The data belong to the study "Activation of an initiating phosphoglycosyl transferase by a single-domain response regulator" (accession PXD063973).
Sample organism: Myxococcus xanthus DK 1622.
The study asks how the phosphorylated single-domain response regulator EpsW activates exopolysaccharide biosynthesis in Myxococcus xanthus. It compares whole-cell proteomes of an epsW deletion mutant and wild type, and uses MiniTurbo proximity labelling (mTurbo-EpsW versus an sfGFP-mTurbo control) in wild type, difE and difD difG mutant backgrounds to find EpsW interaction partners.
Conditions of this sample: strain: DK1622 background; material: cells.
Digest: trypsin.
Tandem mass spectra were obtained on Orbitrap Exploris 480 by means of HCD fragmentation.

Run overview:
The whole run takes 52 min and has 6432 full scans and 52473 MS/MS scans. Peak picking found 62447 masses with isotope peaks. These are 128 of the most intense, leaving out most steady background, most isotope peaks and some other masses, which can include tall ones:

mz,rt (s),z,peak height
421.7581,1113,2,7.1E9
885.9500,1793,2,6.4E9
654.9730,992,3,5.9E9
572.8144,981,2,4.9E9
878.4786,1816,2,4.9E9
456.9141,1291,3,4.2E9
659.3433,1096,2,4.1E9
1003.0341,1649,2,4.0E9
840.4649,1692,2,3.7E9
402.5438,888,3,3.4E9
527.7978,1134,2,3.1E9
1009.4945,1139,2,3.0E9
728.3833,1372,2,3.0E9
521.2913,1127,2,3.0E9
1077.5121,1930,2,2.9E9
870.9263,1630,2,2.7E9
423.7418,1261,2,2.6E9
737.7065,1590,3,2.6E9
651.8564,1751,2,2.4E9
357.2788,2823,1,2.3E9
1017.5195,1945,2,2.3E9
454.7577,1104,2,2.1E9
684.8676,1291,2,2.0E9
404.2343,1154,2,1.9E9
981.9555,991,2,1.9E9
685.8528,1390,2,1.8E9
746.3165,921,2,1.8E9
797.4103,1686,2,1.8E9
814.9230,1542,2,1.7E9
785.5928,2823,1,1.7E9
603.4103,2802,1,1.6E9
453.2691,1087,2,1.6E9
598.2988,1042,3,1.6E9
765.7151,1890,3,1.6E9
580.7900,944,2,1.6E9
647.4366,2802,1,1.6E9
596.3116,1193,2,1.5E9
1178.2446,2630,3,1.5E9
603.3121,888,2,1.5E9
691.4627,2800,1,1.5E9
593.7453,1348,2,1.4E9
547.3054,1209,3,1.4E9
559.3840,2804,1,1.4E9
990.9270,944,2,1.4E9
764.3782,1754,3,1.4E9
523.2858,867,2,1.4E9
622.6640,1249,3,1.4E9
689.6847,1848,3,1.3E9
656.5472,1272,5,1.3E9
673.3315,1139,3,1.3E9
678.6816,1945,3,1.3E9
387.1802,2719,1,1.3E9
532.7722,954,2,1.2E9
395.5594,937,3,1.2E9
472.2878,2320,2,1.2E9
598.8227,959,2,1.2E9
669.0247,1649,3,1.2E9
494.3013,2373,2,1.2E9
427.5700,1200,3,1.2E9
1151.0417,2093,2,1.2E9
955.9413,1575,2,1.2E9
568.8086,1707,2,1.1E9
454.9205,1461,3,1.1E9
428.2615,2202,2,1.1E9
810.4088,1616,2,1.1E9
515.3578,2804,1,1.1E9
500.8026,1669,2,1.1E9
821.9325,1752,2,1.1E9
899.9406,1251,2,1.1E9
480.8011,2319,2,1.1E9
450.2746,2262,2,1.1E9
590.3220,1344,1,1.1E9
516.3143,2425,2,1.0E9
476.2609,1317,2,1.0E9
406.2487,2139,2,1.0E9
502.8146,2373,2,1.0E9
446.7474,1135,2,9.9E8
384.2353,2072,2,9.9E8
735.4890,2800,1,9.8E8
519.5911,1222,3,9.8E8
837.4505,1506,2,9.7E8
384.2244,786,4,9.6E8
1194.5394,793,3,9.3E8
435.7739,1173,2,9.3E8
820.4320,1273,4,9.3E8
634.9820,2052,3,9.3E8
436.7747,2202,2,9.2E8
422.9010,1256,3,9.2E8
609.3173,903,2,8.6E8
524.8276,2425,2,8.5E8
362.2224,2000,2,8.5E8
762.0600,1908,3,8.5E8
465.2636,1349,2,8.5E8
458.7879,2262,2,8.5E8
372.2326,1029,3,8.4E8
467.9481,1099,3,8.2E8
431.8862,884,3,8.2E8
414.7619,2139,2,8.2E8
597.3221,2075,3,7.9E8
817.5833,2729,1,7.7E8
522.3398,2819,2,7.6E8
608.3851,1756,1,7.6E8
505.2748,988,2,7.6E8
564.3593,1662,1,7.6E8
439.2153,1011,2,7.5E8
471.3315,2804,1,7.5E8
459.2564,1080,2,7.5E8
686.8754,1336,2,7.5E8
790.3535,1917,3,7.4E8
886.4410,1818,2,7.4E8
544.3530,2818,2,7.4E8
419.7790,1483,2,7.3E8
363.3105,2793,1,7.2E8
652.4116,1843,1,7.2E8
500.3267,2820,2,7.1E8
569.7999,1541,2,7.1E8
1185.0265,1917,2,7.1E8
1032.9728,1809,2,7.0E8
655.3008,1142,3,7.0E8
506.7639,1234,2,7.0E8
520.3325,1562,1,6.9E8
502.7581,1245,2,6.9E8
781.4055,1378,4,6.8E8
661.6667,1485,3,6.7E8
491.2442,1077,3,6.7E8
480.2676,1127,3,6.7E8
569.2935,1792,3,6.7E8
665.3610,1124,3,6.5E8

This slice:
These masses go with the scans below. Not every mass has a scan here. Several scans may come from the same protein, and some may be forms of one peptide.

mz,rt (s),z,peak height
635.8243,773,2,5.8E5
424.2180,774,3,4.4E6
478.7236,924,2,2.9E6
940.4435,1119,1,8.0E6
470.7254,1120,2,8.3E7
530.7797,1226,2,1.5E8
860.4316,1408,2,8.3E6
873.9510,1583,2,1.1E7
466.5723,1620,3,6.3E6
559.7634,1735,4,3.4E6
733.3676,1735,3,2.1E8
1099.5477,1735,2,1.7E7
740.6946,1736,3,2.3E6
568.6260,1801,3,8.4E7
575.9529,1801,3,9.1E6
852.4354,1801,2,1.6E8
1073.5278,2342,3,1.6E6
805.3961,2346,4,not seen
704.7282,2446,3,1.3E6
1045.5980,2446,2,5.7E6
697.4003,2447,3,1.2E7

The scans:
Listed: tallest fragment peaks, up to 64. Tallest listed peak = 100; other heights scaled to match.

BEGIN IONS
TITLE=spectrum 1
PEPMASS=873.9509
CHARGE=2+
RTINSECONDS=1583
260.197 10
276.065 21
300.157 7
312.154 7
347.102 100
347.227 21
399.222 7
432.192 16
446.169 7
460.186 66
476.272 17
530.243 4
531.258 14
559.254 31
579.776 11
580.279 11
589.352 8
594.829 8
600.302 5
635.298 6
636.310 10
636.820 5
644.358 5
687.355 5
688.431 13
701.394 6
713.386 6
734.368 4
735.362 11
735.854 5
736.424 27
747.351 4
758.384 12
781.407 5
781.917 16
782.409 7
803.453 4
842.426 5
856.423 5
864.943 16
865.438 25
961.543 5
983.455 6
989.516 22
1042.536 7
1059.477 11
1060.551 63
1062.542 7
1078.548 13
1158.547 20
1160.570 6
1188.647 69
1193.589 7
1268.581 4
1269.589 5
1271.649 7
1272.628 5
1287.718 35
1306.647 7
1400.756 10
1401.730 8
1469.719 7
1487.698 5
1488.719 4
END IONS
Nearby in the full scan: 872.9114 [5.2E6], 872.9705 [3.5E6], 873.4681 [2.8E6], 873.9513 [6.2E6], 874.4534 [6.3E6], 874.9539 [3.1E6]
Best candidate: C[Carbamidomethyl]DALVKADADVIESIK (50%) or C[Carbamidomethyl]DALVKADADVLESIK (50%)
These differ only by I and L, which have the same mass.
From: Lipoprotein (MXAN_4900, Q1D2R6)
Assigned peaks under the best match: 260.20: y2; 347.23: y3; 476.27: y4; 589.35: y5; 688.43: y6; 803.45: y7; 989.52: y9; 1060.55: y10; 1188.65: y11; 594.83: y11(2+); 1287.72: y12; 644.36: y12(2+); 736.42: y14(2+); 276.07: b2; 347.10: b3; 460.19: b4; 559.25: b5; 687.36: b6; 758.38: b7; 1059.48: b10; 530.24: b10(2+); 1158.55: b11; 579.78: b11(2+); 1487.70: b14; 1042.54: y10-H2O; 432.19: a4; 531.26: a5; 864.94: p-H2O(2+); 865.44: p-NH3(2+); 300.16: internal DAL; 399.22: internal DALV; 580.28: b11(2+) M+1

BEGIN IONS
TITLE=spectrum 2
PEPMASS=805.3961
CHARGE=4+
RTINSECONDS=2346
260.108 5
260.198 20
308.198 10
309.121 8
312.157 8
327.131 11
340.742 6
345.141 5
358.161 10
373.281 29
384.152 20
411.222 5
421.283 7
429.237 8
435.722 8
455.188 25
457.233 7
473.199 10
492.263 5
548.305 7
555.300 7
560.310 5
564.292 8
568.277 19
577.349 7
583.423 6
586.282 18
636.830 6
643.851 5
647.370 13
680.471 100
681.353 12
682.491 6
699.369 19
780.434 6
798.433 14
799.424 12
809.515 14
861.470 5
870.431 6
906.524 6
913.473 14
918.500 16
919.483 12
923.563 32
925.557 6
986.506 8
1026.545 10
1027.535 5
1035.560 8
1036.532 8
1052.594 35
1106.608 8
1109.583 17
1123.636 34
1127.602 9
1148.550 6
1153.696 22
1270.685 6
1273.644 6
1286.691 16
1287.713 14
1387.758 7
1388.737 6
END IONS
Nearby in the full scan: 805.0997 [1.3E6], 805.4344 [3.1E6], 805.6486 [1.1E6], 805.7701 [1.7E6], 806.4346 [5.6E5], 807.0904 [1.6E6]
Best candidate: QATDQAALALATEMAAKDAENWGDVVTATQK (60%)
From: Lipoprotein (MXAN_4900, Q1D2R6), if the peptide is right
Assigned peaks: 548.31: y5; 647.37: y6; 861.47: y8; 918.50: y9; 870.43: b9; 1036.53: b11-H2O
Apparently also in the isolation window: ESQGALIVDLTYAENEPPILLK/3 at m/z 805.10, with 260.20: y2; 345.14: b3; 373.28: y3; 473.20: b5; 583.42: y5; 586.28: b6; 680.47: y6; 699.37: b7; 798.43: b8; 809.52: y7; 923.56: y8; 1026.55: b10; 1052.59: y9; 1123.64: y10; 1127.60: b11; 1387.76: y12

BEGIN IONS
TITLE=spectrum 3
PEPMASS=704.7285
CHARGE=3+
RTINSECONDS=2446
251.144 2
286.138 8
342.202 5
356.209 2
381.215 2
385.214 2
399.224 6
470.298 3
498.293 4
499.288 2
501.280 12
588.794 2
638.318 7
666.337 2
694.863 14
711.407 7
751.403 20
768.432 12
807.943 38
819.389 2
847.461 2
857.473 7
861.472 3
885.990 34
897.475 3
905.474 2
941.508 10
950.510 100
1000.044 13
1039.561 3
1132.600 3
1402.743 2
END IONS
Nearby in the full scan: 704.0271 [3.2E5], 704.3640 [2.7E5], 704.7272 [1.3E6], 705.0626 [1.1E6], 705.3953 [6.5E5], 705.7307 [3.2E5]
Best candidate: LVEGVILLVDAAEGPLPQTR, carrying a sodium ion in place of a proton (+21.982 Da) at an undetermined site (90%)
From: Large ribosomal subunit assembly factor BipA (typA, Q1D6Z7)
Assigned peaks: 501.28: y4; 251.14: y4(2+); 711.41: y6; 356.21: y6(2+); 768.43: y7; 897.48: y8; 1039.56: y10; 588.79: y11(2+); 638.32: y12(2+); 694.86: y13(2+); 751.40: y14(2+); 807.94: y15(2+); 857.47: y16(2+); 885.99: y17(2+); 950.51: y18(2+); 1000.04: y19(2+); 342.20: b3; 399.22: b4; 498.29: b5; 941.51: y18-H2O(2+); 381.22: b4-H2O; 470.30: a5; 286.14: internal VEG

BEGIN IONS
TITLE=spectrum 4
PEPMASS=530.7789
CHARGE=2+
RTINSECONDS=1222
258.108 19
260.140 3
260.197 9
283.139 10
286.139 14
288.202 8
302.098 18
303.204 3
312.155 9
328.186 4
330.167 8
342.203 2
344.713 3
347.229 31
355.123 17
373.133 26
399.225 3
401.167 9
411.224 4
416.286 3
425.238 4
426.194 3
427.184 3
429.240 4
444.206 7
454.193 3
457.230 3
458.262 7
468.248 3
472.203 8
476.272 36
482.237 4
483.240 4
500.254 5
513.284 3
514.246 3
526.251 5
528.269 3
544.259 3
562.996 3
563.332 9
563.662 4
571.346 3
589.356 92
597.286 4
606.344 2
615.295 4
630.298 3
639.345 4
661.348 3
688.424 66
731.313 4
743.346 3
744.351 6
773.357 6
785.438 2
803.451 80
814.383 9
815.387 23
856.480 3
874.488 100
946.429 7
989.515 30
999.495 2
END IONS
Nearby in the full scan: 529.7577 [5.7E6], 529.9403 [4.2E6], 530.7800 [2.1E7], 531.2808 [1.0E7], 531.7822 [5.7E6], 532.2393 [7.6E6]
Best candidate: ADADVIESIK (50%) or ADADVLESIK (50%)
These differ only by I and L, which have the same mass.
From: Lipoprotein (MXAN_4900, Q1D2R6)
Assigned peaks under the best match: 260.20: y2; 347.23: y3; 476.27: y4; 589.36: y5; 688.42: y6; 344.71: y6(2+); 803.45: y7; 874.49: y8; 989.52: y9; 258.11: b3; 373.13: b4; 472.20: b5; 458.26: y4-H2O; 571.35: y5-H2O; 785.44: y7-H2O; 856.48: y8-H2O; 355.12: b4-H2O; 454.19: b5-H2O; 444.21: a5; 286.14: internal ADV; 302.10: internal DAD; 312.16: internal IES-H2O; 328.19: internal DVI; 330.17: internal IES; 342.20: internal VIE; 399.23: internal ADVI; 401.17: internal DADV; 457.23: internal DVIE

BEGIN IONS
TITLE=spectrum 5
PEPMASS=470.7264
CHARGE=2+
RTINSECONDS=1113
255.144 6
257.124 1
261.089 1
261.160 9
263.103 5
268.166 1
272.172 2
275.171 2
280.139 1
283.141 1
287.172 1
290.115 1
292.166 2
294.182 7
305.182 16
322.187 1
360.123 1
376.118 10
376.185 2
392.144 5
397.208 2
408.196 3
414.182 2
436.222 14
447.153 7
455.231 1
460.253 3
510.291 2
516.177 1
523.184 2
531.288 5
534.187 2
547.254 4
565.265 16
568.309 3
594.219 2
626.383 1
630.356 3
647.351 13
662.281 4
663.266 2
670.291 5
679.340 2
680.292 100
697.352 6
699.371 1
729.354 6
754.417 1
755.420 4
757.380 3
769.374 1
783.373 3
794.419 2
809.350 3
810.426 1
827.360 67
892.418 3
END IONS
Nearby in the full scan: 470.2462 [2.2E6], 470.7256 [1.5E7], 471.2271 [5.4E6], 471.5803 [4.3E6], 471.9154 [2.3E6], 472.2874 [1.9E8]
Best candidate: LFDEMASK (99%)
From: Lipoprotein (MXAN_4900, Q1D2R6)
Assigned peaks: 305.18: y3; 436.22: y4; 565.27: y5; 680.29: y6; 827.36: y7; 414.18: y7(2+); 261.16: b2; 376.19: b3; 287.17: y3-H2O; 547.25: y5-H2O; 662.28: y6-H2O; 663.27: y6-NH3; 809.35: y7-H2O; 261.09: internal EM; 263.10: internal FD; 290.12: internal MAS; 376.12: internal DEM; 392.14: internal FDE; 447.15: internal DEMA; 523.18: internal FDEM

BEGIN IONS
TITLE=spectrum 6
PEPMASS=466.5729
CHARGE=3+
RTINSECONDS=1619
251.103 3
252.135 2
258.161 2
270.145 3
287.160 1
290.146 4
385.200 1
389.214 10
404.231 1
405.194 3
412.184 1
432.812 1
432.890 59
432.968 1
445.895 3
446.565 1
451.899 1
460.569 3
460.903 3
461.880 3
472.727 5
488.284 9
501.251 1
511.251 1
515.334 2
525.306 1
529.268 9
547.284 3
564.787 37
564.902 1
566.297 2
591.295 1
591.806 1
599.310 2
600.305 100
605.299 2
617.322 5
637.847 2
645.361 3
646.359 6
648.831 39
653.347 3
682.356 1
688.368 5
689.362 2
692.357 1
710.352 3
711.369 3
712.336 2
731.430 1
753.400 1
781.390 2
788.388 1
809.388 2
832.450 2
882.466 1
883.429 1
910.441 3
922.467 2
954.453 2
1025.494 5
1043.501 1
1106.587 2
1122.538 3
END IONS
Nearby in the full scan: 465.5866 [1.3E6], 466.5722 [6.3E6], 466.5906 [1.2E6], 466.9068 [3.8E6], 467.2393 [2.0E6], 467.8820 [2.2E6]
Best candidate: unassigned

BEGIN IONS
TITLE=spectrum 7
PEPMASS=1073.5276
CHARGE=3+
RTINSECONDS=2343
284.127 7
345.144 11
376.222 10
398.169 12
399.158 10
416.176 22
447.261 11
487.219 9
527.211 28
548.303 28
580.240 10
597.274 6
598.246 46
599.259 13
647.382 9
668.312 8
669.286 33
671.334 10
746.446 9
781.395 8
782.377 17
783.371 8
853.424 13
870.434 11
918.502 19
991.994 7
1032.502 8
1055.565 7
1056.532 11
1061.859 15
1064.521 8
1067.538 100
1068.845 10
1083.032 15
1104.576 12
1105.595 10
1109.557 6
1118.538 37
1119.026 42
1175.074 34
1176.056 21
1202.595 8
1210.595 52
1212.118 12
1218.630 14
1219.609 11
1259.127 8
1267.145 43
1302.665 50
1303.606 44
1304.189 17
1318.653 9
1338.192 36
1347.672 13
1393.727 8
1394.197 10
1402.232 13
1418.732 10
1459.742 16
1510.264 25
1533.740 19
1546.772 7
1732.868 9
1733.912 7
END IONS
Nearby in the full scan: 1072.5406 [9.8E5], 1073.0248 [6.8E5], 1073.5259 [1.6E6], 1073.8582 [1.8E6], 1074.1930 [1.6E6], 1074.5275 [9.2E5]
Best candidate: QATDQAALALATEMAAKDAENWGDVVTATQK (99%)
From: Lipoprotein (MXAN_4900, Q1D2R6)
Assigned peaks: 376.22: y3; 447.26: y4; 548.30: y5; 647.38: y6; 746.45: y7; 918.50: y9; 1104.58: y10; 1218.63: y11; 1347.67: y12; 1418.73: y13; 1533.74: y14; 1732.87: y16; 1032.50: y19(2+); 1083.03: y20(2+); 1118.54: y21(2+); 1175.07: y22(2+); 1210.60: y23(2+); 1267.15: y24(2+); 1302.67: y25(2+); 1338.19: y26(2+); 1402.23: y27(2+); 1459.74: y28(2+); 1510.26: y29(2+); 416.18: b4; 870.43: b9; 1109.56: y21-H2O(2+); 1393.73: y27-NH3(2+); 284.13: b3-NH3; 398.17: b4-H2O; 399.16: b4-NH3; 527.21: b5-NH3; 597.27: b6-H2O; 598.25: b6-NH3; 668.31: b7-H2O; 669.29: b7-NH3; 781.40: b8-H2O; 782.38: b8-NH3; 853.42: b9-NH3; 991.99: b20-H2O(2+); 1067.54: p-H2O(3+); 345.14: internal TDQ

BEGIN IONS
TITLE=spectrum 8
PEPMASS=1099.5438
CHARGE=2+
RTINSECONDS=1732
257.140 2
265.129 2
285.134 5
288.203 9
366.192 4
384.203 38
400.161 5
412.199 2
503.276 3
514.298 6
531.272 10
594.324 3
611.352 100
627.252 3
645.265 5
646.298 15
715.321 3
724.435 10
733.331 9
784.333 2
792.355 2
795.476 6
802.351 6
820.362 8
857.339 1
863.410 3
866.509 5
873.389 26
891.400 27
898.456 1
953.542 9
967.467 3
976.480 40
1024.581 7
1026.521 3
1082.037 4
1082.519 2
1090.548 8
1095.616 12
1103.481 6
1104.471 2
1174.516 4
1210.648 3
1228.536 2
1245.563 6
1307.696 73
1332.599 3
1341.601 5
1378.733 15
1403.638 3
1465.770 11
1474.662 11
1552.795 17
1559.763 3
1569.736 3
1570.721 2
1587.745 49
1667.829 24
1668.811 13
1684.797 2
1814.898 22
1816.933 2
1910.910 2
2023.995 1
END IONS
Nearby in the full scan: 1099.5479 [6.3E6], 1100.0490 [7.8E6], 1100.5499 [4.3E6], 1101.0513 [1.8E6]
Best candidate: FVHFDSSAPDAASAALPPELR (99%)
From: Lipoprotein (MXAN_4900, Q1D2R6)
Assigned peaks: 288.20: y2; 514.30: y4; 611.35: y5; 724.44: y6; 795.48: y7; 866.51: y8; 953.54: y9; 1024.58: y10; 1095.62: y11; 1210.65: y12; 1307.70: y13; 1378.73: y14; 1465.77: y15; 1552.80: y16; 1667.83: y17; 1814.90: y18; 976.48: y19(2+); 384.20: b3; 531.27: b4; 646.30: b5; 733.33: b6; 820.36: b7; 891.40: b8; 1103.48: b10; 1174.52: b11; 1245.56: b12; 1474.66: b15; 1587.75: b16; 1684.80: b17; 1910.91: b19; 2024.00: b20; 594.32: y5-NH3; 967.47: y19-H2O(2+); 366.19: b3-H2O; 715.32: b6-H2O; 802.35: b7-H2O; 873.39: b8-H2O; 1569.74: b16-H2O; 503.28: a4; 863.41: a8; 1090.55: p-H2O(2+); 257.14: internal HF-CO; 285.13: internal HF; 400.16: internal HFD

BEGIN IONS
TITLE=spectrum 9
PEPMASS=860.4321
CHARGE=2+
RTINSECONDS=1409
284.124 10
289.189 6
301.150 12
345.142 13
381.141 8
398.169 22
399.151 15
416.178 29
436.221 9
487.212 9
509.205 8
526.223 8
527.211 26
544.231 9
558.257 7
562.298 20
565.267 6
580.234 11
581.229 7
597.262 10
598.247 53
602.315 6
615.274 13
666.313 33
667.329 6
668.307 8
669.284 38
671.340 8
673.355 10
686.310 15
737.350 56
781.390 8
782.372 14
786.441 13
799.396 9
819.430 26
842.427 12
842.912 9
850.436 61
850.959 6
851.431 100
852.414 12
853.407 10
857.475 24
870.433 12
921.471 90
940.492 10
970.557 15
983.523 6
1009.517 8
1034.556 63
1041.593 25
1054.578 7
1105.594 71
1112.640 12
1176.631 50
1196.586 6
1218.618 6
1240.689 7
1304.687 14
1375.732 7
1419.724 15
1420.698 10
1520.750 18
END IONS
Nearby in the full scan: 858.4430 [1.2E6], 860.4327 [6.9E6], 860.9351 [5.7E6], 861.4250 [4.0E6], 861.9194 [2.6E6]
Best candidate: QATDQAALALATEM[Oxidation]AAK (99%)
From: Lipoprotein (MXAN_4900, Q1D2R6)
Assigned peaks: 289.19: y3; 436.22: y4; 565.27: y5; 666.31: y6; 737.35: y7; 850.44: y8; 921.47: y9; 1034.56: y10; 1105.59: y11; 1176.63: y12; 1304.69: y13; 1419.72: y14; 1520.75: y15; 301.15: b3; 416.18: b4; 615.27: b6; 686.31: b7; 799.40: b8; 870.43: b9; 983.52: b10; 602.32: y6-CH4SO; 673.36: y7-CH4SO; 786.44: y8-CH4SO; 857.48: y9-CH4SO; 970.56: y10-CH4SO; 1041.59: y11-CH4SO; 1240.69: y13-CH4SO; 284.12: b3-NH3; 398.17: b4-H2O; 399.15: b4-NH3; 526.22: b5-H2O; 527.21: b5-NH3; 597.26: b6-H2O; 598.25: b6-NH3; 669.28: b7-NH3; 781.39: b8-H2O; 782.37: b8-NH3; 852.41: b9-H2O; 853.41: b9-NH3; 851.43: p-H2O(2+); 345.14: internal TDQ

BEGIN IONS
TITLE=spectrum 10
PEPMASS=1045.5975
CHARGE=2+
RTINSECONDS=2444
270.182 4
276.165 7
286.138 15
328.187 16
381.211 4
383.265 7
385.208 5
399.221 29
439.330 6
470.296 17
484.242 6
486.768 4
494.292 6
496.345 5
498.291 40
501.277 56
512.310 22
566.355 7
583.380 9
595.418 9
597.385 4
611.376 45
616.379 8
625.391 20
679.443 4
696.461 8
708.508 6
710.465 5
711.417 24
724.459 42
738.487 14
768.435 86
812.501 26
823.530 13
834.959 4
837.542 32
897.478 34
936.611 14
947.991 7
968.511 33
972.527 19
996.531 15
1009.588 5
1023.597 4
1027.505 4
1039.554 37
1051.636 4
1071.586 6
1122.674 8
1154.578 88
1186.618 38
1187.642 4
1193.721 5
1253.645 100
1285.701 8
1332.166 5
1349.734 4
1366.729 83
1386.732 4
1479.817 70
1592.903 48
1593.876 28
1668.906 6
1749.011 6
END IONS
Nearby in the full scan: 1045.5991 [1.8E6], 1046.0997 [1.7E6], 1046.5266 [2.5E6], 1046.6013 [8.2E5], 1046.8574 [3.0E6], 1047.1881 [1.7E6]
Against scan 3, this peptide measures about 21.98 Da lighter. The peaks in common include scan 3's b4, b5, y4, y6, y7, y8 and y10.
Best candidate: LVEGVILLVDAAEGPLPQTR (99%)
From: Large ribosomal subunit assembly factor BipA (typA, Q1D6Z7)
Assigned peaks: 276.17: y2; 501.28: y4; 711.42: y6; 768.44: y7; 897.48: y8; 968.51: y9; 1039.55: y10; 1154.58: y11; 1253.65: y12; 1366.73: y13; 1479.82: y14; 1592.90: y15; 399.22: b4; 498.29: b5; 611.38: b6; 724.46: b7; 837.54: b8; 936.61: b9; 1051.64: b10; 1122.67: b11; 1193.72: b12; 381.21: b4-H2O; 470.30: a5; 583.38: a6; 696.46: a7; 270.18: internal GVI; 286.14: internal VEG; 383.27: internal GVIL; 385.21: internal VEGV; 439.33: internal VILL
Apparently also in the isolation window: IDVFPGSELNSNYSLNTVDVC[Carbamidomethyl]PVGALLSR/3 at m/z 1046.19, with 328.19: b3; 616.38: y6; 812.50: y8; 972.53: y9; 1186.62: y11; 1386.73: y13

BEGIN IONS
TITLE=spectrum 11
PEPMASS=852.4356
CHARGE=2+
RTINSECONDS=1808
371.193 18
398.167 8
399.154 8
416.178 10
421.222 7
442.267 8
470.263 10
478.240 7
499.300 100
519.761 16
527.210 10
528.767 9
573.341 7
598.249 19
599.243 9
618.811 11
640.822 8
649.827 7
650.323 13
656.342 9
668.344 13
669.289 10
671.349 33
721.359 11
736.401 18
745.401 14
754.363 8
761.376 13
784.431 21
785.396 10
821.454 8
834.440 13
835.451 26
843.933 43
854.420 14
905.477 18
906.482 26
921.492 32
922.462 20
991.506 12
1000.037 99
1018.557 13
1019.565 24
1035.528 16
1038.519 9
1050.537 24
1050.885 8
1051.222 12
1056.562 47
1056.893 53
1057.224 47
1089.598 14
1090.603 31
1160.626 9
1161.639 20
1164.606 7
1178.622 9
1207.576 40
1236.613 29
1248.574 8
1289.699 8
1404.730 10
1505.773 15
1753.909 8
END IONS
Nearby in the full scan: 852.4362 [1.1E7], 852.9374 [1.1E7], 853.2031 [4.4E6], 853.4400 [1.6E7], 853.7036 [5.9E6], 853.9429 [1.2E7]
Compared with scan 9, this peptide measures about 15.99 Da lighter. Shared peaks include scan 9's b4. Shifted by that mass: that scan's y6 to 650.32, y7 to 721.36, y8 to 834.44, y9 to 905.48, y10 to 1018.56.
Best candidate: QATDQAALALATEMAAK (99%)
From: Lipoprotein (MXAN_4900, Q1D2R6)
Assigned peaks: 650.32: y6; 721.36: y7; 834.44: y8; 905.48: y9; 1018.56: y10; 1089.60: y11; 1160.63: y12; 416.18: b4; 398.17: b4-H2O; 399.15: b4-NH3; 527.21: b5-NH3; 598.25: b6-NH3; 669.29: b7-NH3; 843.93: p-NH3(2+)
Apparently also in the isolation window: ALADVWEHLGDPVQR/2 at m/z 853.43, with 371.19: b4; 470.26: b5; 499.30: y4; 656.34: b6; 671.35: y6; 784.43: y7; 921.49: y8; 1035.53: b9; 1050.54: y9; 1207.58: b11; 1236.61: y10

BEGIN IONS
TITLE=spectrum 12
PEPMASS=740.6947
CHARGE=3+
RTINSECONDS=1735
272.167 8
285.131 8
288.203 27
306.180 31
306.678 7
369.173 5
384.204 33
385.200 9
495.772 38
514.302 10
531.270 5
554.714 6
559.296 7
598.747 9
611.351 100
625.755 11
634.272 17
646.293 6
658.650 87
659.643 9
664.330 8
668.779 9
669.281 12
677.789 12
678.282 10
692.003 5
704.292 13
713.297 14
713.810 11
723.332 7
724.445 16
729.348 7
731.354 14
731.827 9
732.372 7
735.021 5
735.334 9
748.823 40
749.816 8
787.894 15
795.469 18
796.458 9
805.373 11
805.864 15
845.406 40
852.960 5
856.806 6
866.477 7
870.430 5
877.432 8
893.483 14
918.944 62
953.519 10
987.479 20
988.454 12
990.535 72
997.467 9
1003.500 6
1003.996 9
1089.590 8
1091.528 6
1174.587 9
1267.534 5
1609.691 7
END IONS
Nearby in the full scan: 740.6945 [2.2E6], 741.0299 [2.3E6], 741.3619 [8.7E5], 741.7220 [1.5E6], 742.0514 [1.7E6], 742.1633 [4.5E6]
Relative to scan 8, this peptide measures about 21.99 Da heavier. The peaks in common include scan 8's b3, b4, b5, y2, y4, y5 and y7. Moved by the same mass, divided by the ion's charge: that scan's b12 to 1267.53, y19(2+) to 987.48.
Best candidate: FVHFDSSAPDAASAALPPELR and a sodium ion in place of a proton (+21.982 Da), position not fixed by the fragments (90%)
From: Lipoprotein (MXAN_4900, Q1D2R6)
Assigned peaks: 288.20: y2; 514.30: y4; 611.35: y5; 306.18: y5(2+); 795.47: y7; 787.89: y16(2+); 845.41: y17(2+); 918.94: y18(2+); 987.48: y19(2+); 658.65: y19(3+); 384.20: b3; 531.27: b4; 646.29: b5; 988.45: b9; 598.75: b11(2+); 1267.53: b12; 634.27: b12(2+); 677.79: b13(2+); 748.82: b15(2+); 805.37: b16(2+); 668.78: b13-H2O(2+); 704.29: b14-H2O(2+); 735.02: p-NH3(3+); 669.28: b13-H2O(2+) M+1

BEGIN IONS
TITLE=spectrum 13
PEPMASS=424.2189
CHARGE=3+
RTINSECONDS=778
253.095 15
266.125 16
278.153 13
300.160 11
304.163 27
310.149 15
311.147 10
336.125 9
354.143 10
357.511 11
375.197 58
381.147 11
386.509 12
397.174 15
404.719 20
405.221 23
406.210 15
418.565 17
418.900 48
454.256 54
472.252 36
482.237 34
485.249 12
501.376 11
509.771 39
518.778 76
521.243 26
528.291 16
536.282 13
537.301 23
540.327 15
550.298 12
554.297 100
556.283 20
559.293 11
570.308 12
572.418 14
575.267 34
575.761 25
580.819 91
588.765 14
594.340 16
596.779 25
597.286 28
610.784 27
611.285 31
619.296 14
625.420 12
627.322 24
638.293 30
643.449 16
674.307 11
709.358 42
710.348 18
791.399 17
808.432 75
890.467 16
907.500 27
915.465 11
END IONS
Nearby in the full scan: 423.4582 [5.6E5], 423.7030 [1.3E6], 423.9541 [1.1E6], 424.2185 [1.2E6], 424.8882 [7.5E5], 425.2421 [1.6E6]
Best candidate: YAEVVDRYQK (99%)
From: Lipoprotein (MXAN_4900, Q1D2R6)
Assigned peaks: 594.34: y4; 709.36: y5; 808.43: y6; 404.72: y6(2+); 907.50: y7; 454.26: y7(2+); 518.78: y8(2+); 554.30: y9(2+); 791.40: y6-NH3; 890.47: y7-NH3; 509.77: y8-H2O(2+)

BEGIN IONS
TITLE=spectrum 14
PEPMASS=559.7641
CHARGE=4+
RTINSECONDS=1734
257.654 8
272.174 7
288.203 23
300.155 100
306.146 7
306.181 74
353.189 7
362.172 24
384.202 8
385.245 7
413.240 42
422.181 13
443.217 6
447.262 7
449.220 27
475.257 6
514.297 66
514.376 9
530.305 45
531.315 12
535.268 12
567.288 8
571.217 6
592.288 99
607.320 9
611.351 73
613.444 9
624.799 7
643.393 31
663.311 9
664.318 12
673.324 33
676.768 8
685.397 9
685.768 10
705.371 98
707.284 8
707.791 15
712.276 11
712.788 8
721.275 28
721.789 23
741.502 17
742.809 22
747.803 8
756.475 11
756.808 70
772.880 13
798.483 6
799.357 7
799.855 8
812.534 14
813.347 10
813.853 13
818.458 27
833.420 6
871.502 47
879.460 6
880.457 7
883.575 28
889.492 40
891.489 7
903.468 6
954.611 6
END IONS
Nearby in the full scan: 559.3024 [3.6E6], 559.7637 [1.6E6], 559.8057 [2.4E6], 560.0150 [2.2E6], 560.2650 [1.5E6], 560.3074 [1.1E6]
Against scan 8, the neutral mass is about 37.95 Da heavier. Shared peaks include that scan's b3, y2, y4 and y5.
Best candidate: FVHFDSSAPDAASAALPPELR + a calcium ion in place of two protons (+37.947 Da) (site open) (90%)
From: Lipoprotein (MXAN_4900, Q1D2R6)
Assigned peaks: 288.20: y2; 514.30: y4; 257.65: y4(2+); 611.35: y5; 306.18: y5(2+); 624.80: y12(2+); 673.32: y13(2+); 384.20: b3; 571.22: b10(2+); 685.77: b13(2+); 756.81: b15(2+); 813.35: b16(2+); 664.32: y13-H2O(2+); 676.77: b13-H2O(2+); 712.28: b14-H2O(2+); 747.80: b15-H2O(2+); 813.85: b16(2+) M+1

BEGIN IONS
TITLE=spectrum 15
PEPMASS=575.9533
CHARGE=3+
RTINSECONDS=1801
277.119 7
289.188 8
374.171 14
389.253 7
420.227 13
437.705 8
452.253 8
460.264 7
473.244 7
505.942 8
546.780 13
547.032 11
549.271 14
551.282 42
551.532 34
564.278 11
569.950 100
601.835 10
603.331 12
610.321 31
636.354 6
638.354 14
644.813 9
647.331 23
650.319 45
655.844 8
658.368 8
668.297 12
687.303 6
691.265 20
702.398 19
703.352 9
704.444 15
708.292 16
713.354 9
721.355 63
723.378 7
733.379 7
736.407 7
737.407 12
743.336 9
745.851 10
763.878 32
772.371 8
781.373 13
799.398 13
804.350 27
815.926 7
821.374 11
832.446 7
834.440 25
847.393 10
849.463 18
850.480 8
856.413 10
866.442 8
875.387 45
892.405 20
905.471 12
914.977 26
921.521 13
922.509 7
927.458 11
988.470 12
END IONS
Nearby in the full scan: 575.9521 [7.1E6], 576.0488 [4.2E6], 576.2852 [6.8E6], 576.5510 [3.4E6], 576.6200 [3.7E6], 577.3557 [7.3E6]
Best candidate: unidentified

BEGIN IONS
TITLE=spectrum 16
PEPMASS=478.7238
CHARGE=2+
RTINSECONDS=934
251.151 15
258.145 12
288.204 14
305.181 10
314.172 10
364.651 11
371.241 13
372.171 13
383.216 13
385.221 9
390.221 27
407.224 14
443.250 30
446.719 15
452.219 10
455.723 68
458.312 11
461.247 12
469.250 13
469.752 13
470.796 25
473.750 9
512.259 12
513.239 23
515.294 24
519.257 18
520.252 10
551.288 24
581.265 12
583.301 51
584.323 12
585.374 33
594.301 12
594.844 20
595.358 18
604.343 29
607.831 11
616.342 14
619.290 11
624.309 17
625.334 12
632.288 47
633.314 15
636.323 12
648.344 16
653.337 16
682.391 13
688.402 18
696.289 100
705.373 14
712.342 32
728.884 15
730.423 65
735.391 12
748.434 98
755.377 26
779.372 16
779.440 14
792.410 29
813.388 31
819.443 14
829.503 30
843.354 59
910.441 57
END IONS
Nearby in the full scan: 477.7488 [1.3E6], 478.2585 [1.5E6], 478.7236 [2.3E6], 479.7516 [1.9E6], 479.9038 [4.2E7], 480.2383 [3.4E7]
Best candidate: LFDEMSSK (45%) or LFDEM[Oxidation]ASK (35%)
The evidence is split between these peptides.
Assigned peaks under the best match: 452.22: y4; 581.27: y5; 696.29: y6; 843.35: y7

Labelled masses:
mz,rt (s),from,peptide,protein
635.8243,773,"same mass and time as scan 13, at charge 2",YAEVVDRYQK,Lipoprotein (Q1D2R6)
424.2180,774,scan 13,YAEVVDRYQK,Lipoprotein (Q1D2R6)
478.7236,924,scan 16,LFDEMSSK (only a guess),-
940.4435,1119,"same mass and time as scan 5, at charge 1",LFDEMASK,Lipoprotein (Q1D2R6)
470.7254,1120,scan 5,LFDEMASK,Lipoprotein (Q1D2R6)
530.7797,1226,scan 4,ADADVIESIK (I or L uncertain),Lipoprotein (Q1D2R6)
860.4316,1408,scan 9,QATDQAALALATEM[Oxidation]AAK,Lipoprotein (Q1D2R6)
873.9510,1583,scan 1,C[Carbamidomethyl]DALVKADADVIESIK (I or L uncertain),Lipoprotein (Q1D2R6)
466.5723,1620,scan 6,unassigned,-
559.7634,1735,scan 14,FVHFDSSAPDAASAALPPELR + a calcium ion in place of two protons (+37.947 Da) (site open),Lipoprotein (Q1D2R6)
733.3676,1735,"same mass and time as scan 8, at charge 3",FVHFDSSAPDAASAALPPELR,Lipoprotein (Q1D2R6)
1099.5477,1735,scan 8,FVHFDSSAPDAASAALPPELR,Lipoprotein (Q1D2R6)
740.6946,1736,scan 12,FVHFDSSAPDAASAALPPELR + a sodium ion in place of a proton (+21.982 Da) (site open),Lipoprotein (Q1D2R6)
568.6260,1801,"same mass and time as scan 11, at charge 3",QATDQAALALATEMAAK,Lipoprotein (Q1D2R6)
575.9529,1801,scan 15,unassigned,-
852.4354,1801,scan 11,QATDQAALALATEMAAK,Lipoprotein (Q1D2R6)
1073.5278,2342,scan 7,QATDQAALALATEMAAKDAENWGDVVTATQK,Lipoprotein (Q1D2R6)
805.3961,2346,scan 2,QATDQAALALATEMAAKDAENWGDVVTATQK (uncertain),"Lipoprotein (Q1D2R6), if the peptide is right"
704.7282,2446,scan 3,LVEGVILLVDAAEGPLPQTR with a sodium ion in place of a proton (+21.982 Da); the site is not settled,typA
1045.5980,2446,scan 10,LVEGVILLVDAAEGPLPQTR,typA
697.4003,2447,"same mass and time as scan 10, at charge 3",LVEGVILLVDAAEGPLPQTR,typA

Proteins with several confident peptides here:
- Scans 1, 4, 5, 7, 8, 9, 11, 12, 13 and 14: 7 peptides of Lipoprotein (MXAN_4900, Q1D2R6). These scans cover residues 249-269, 298-307, 313-336 and 339-369 of its 397 residues. Scan 2 may belong here too.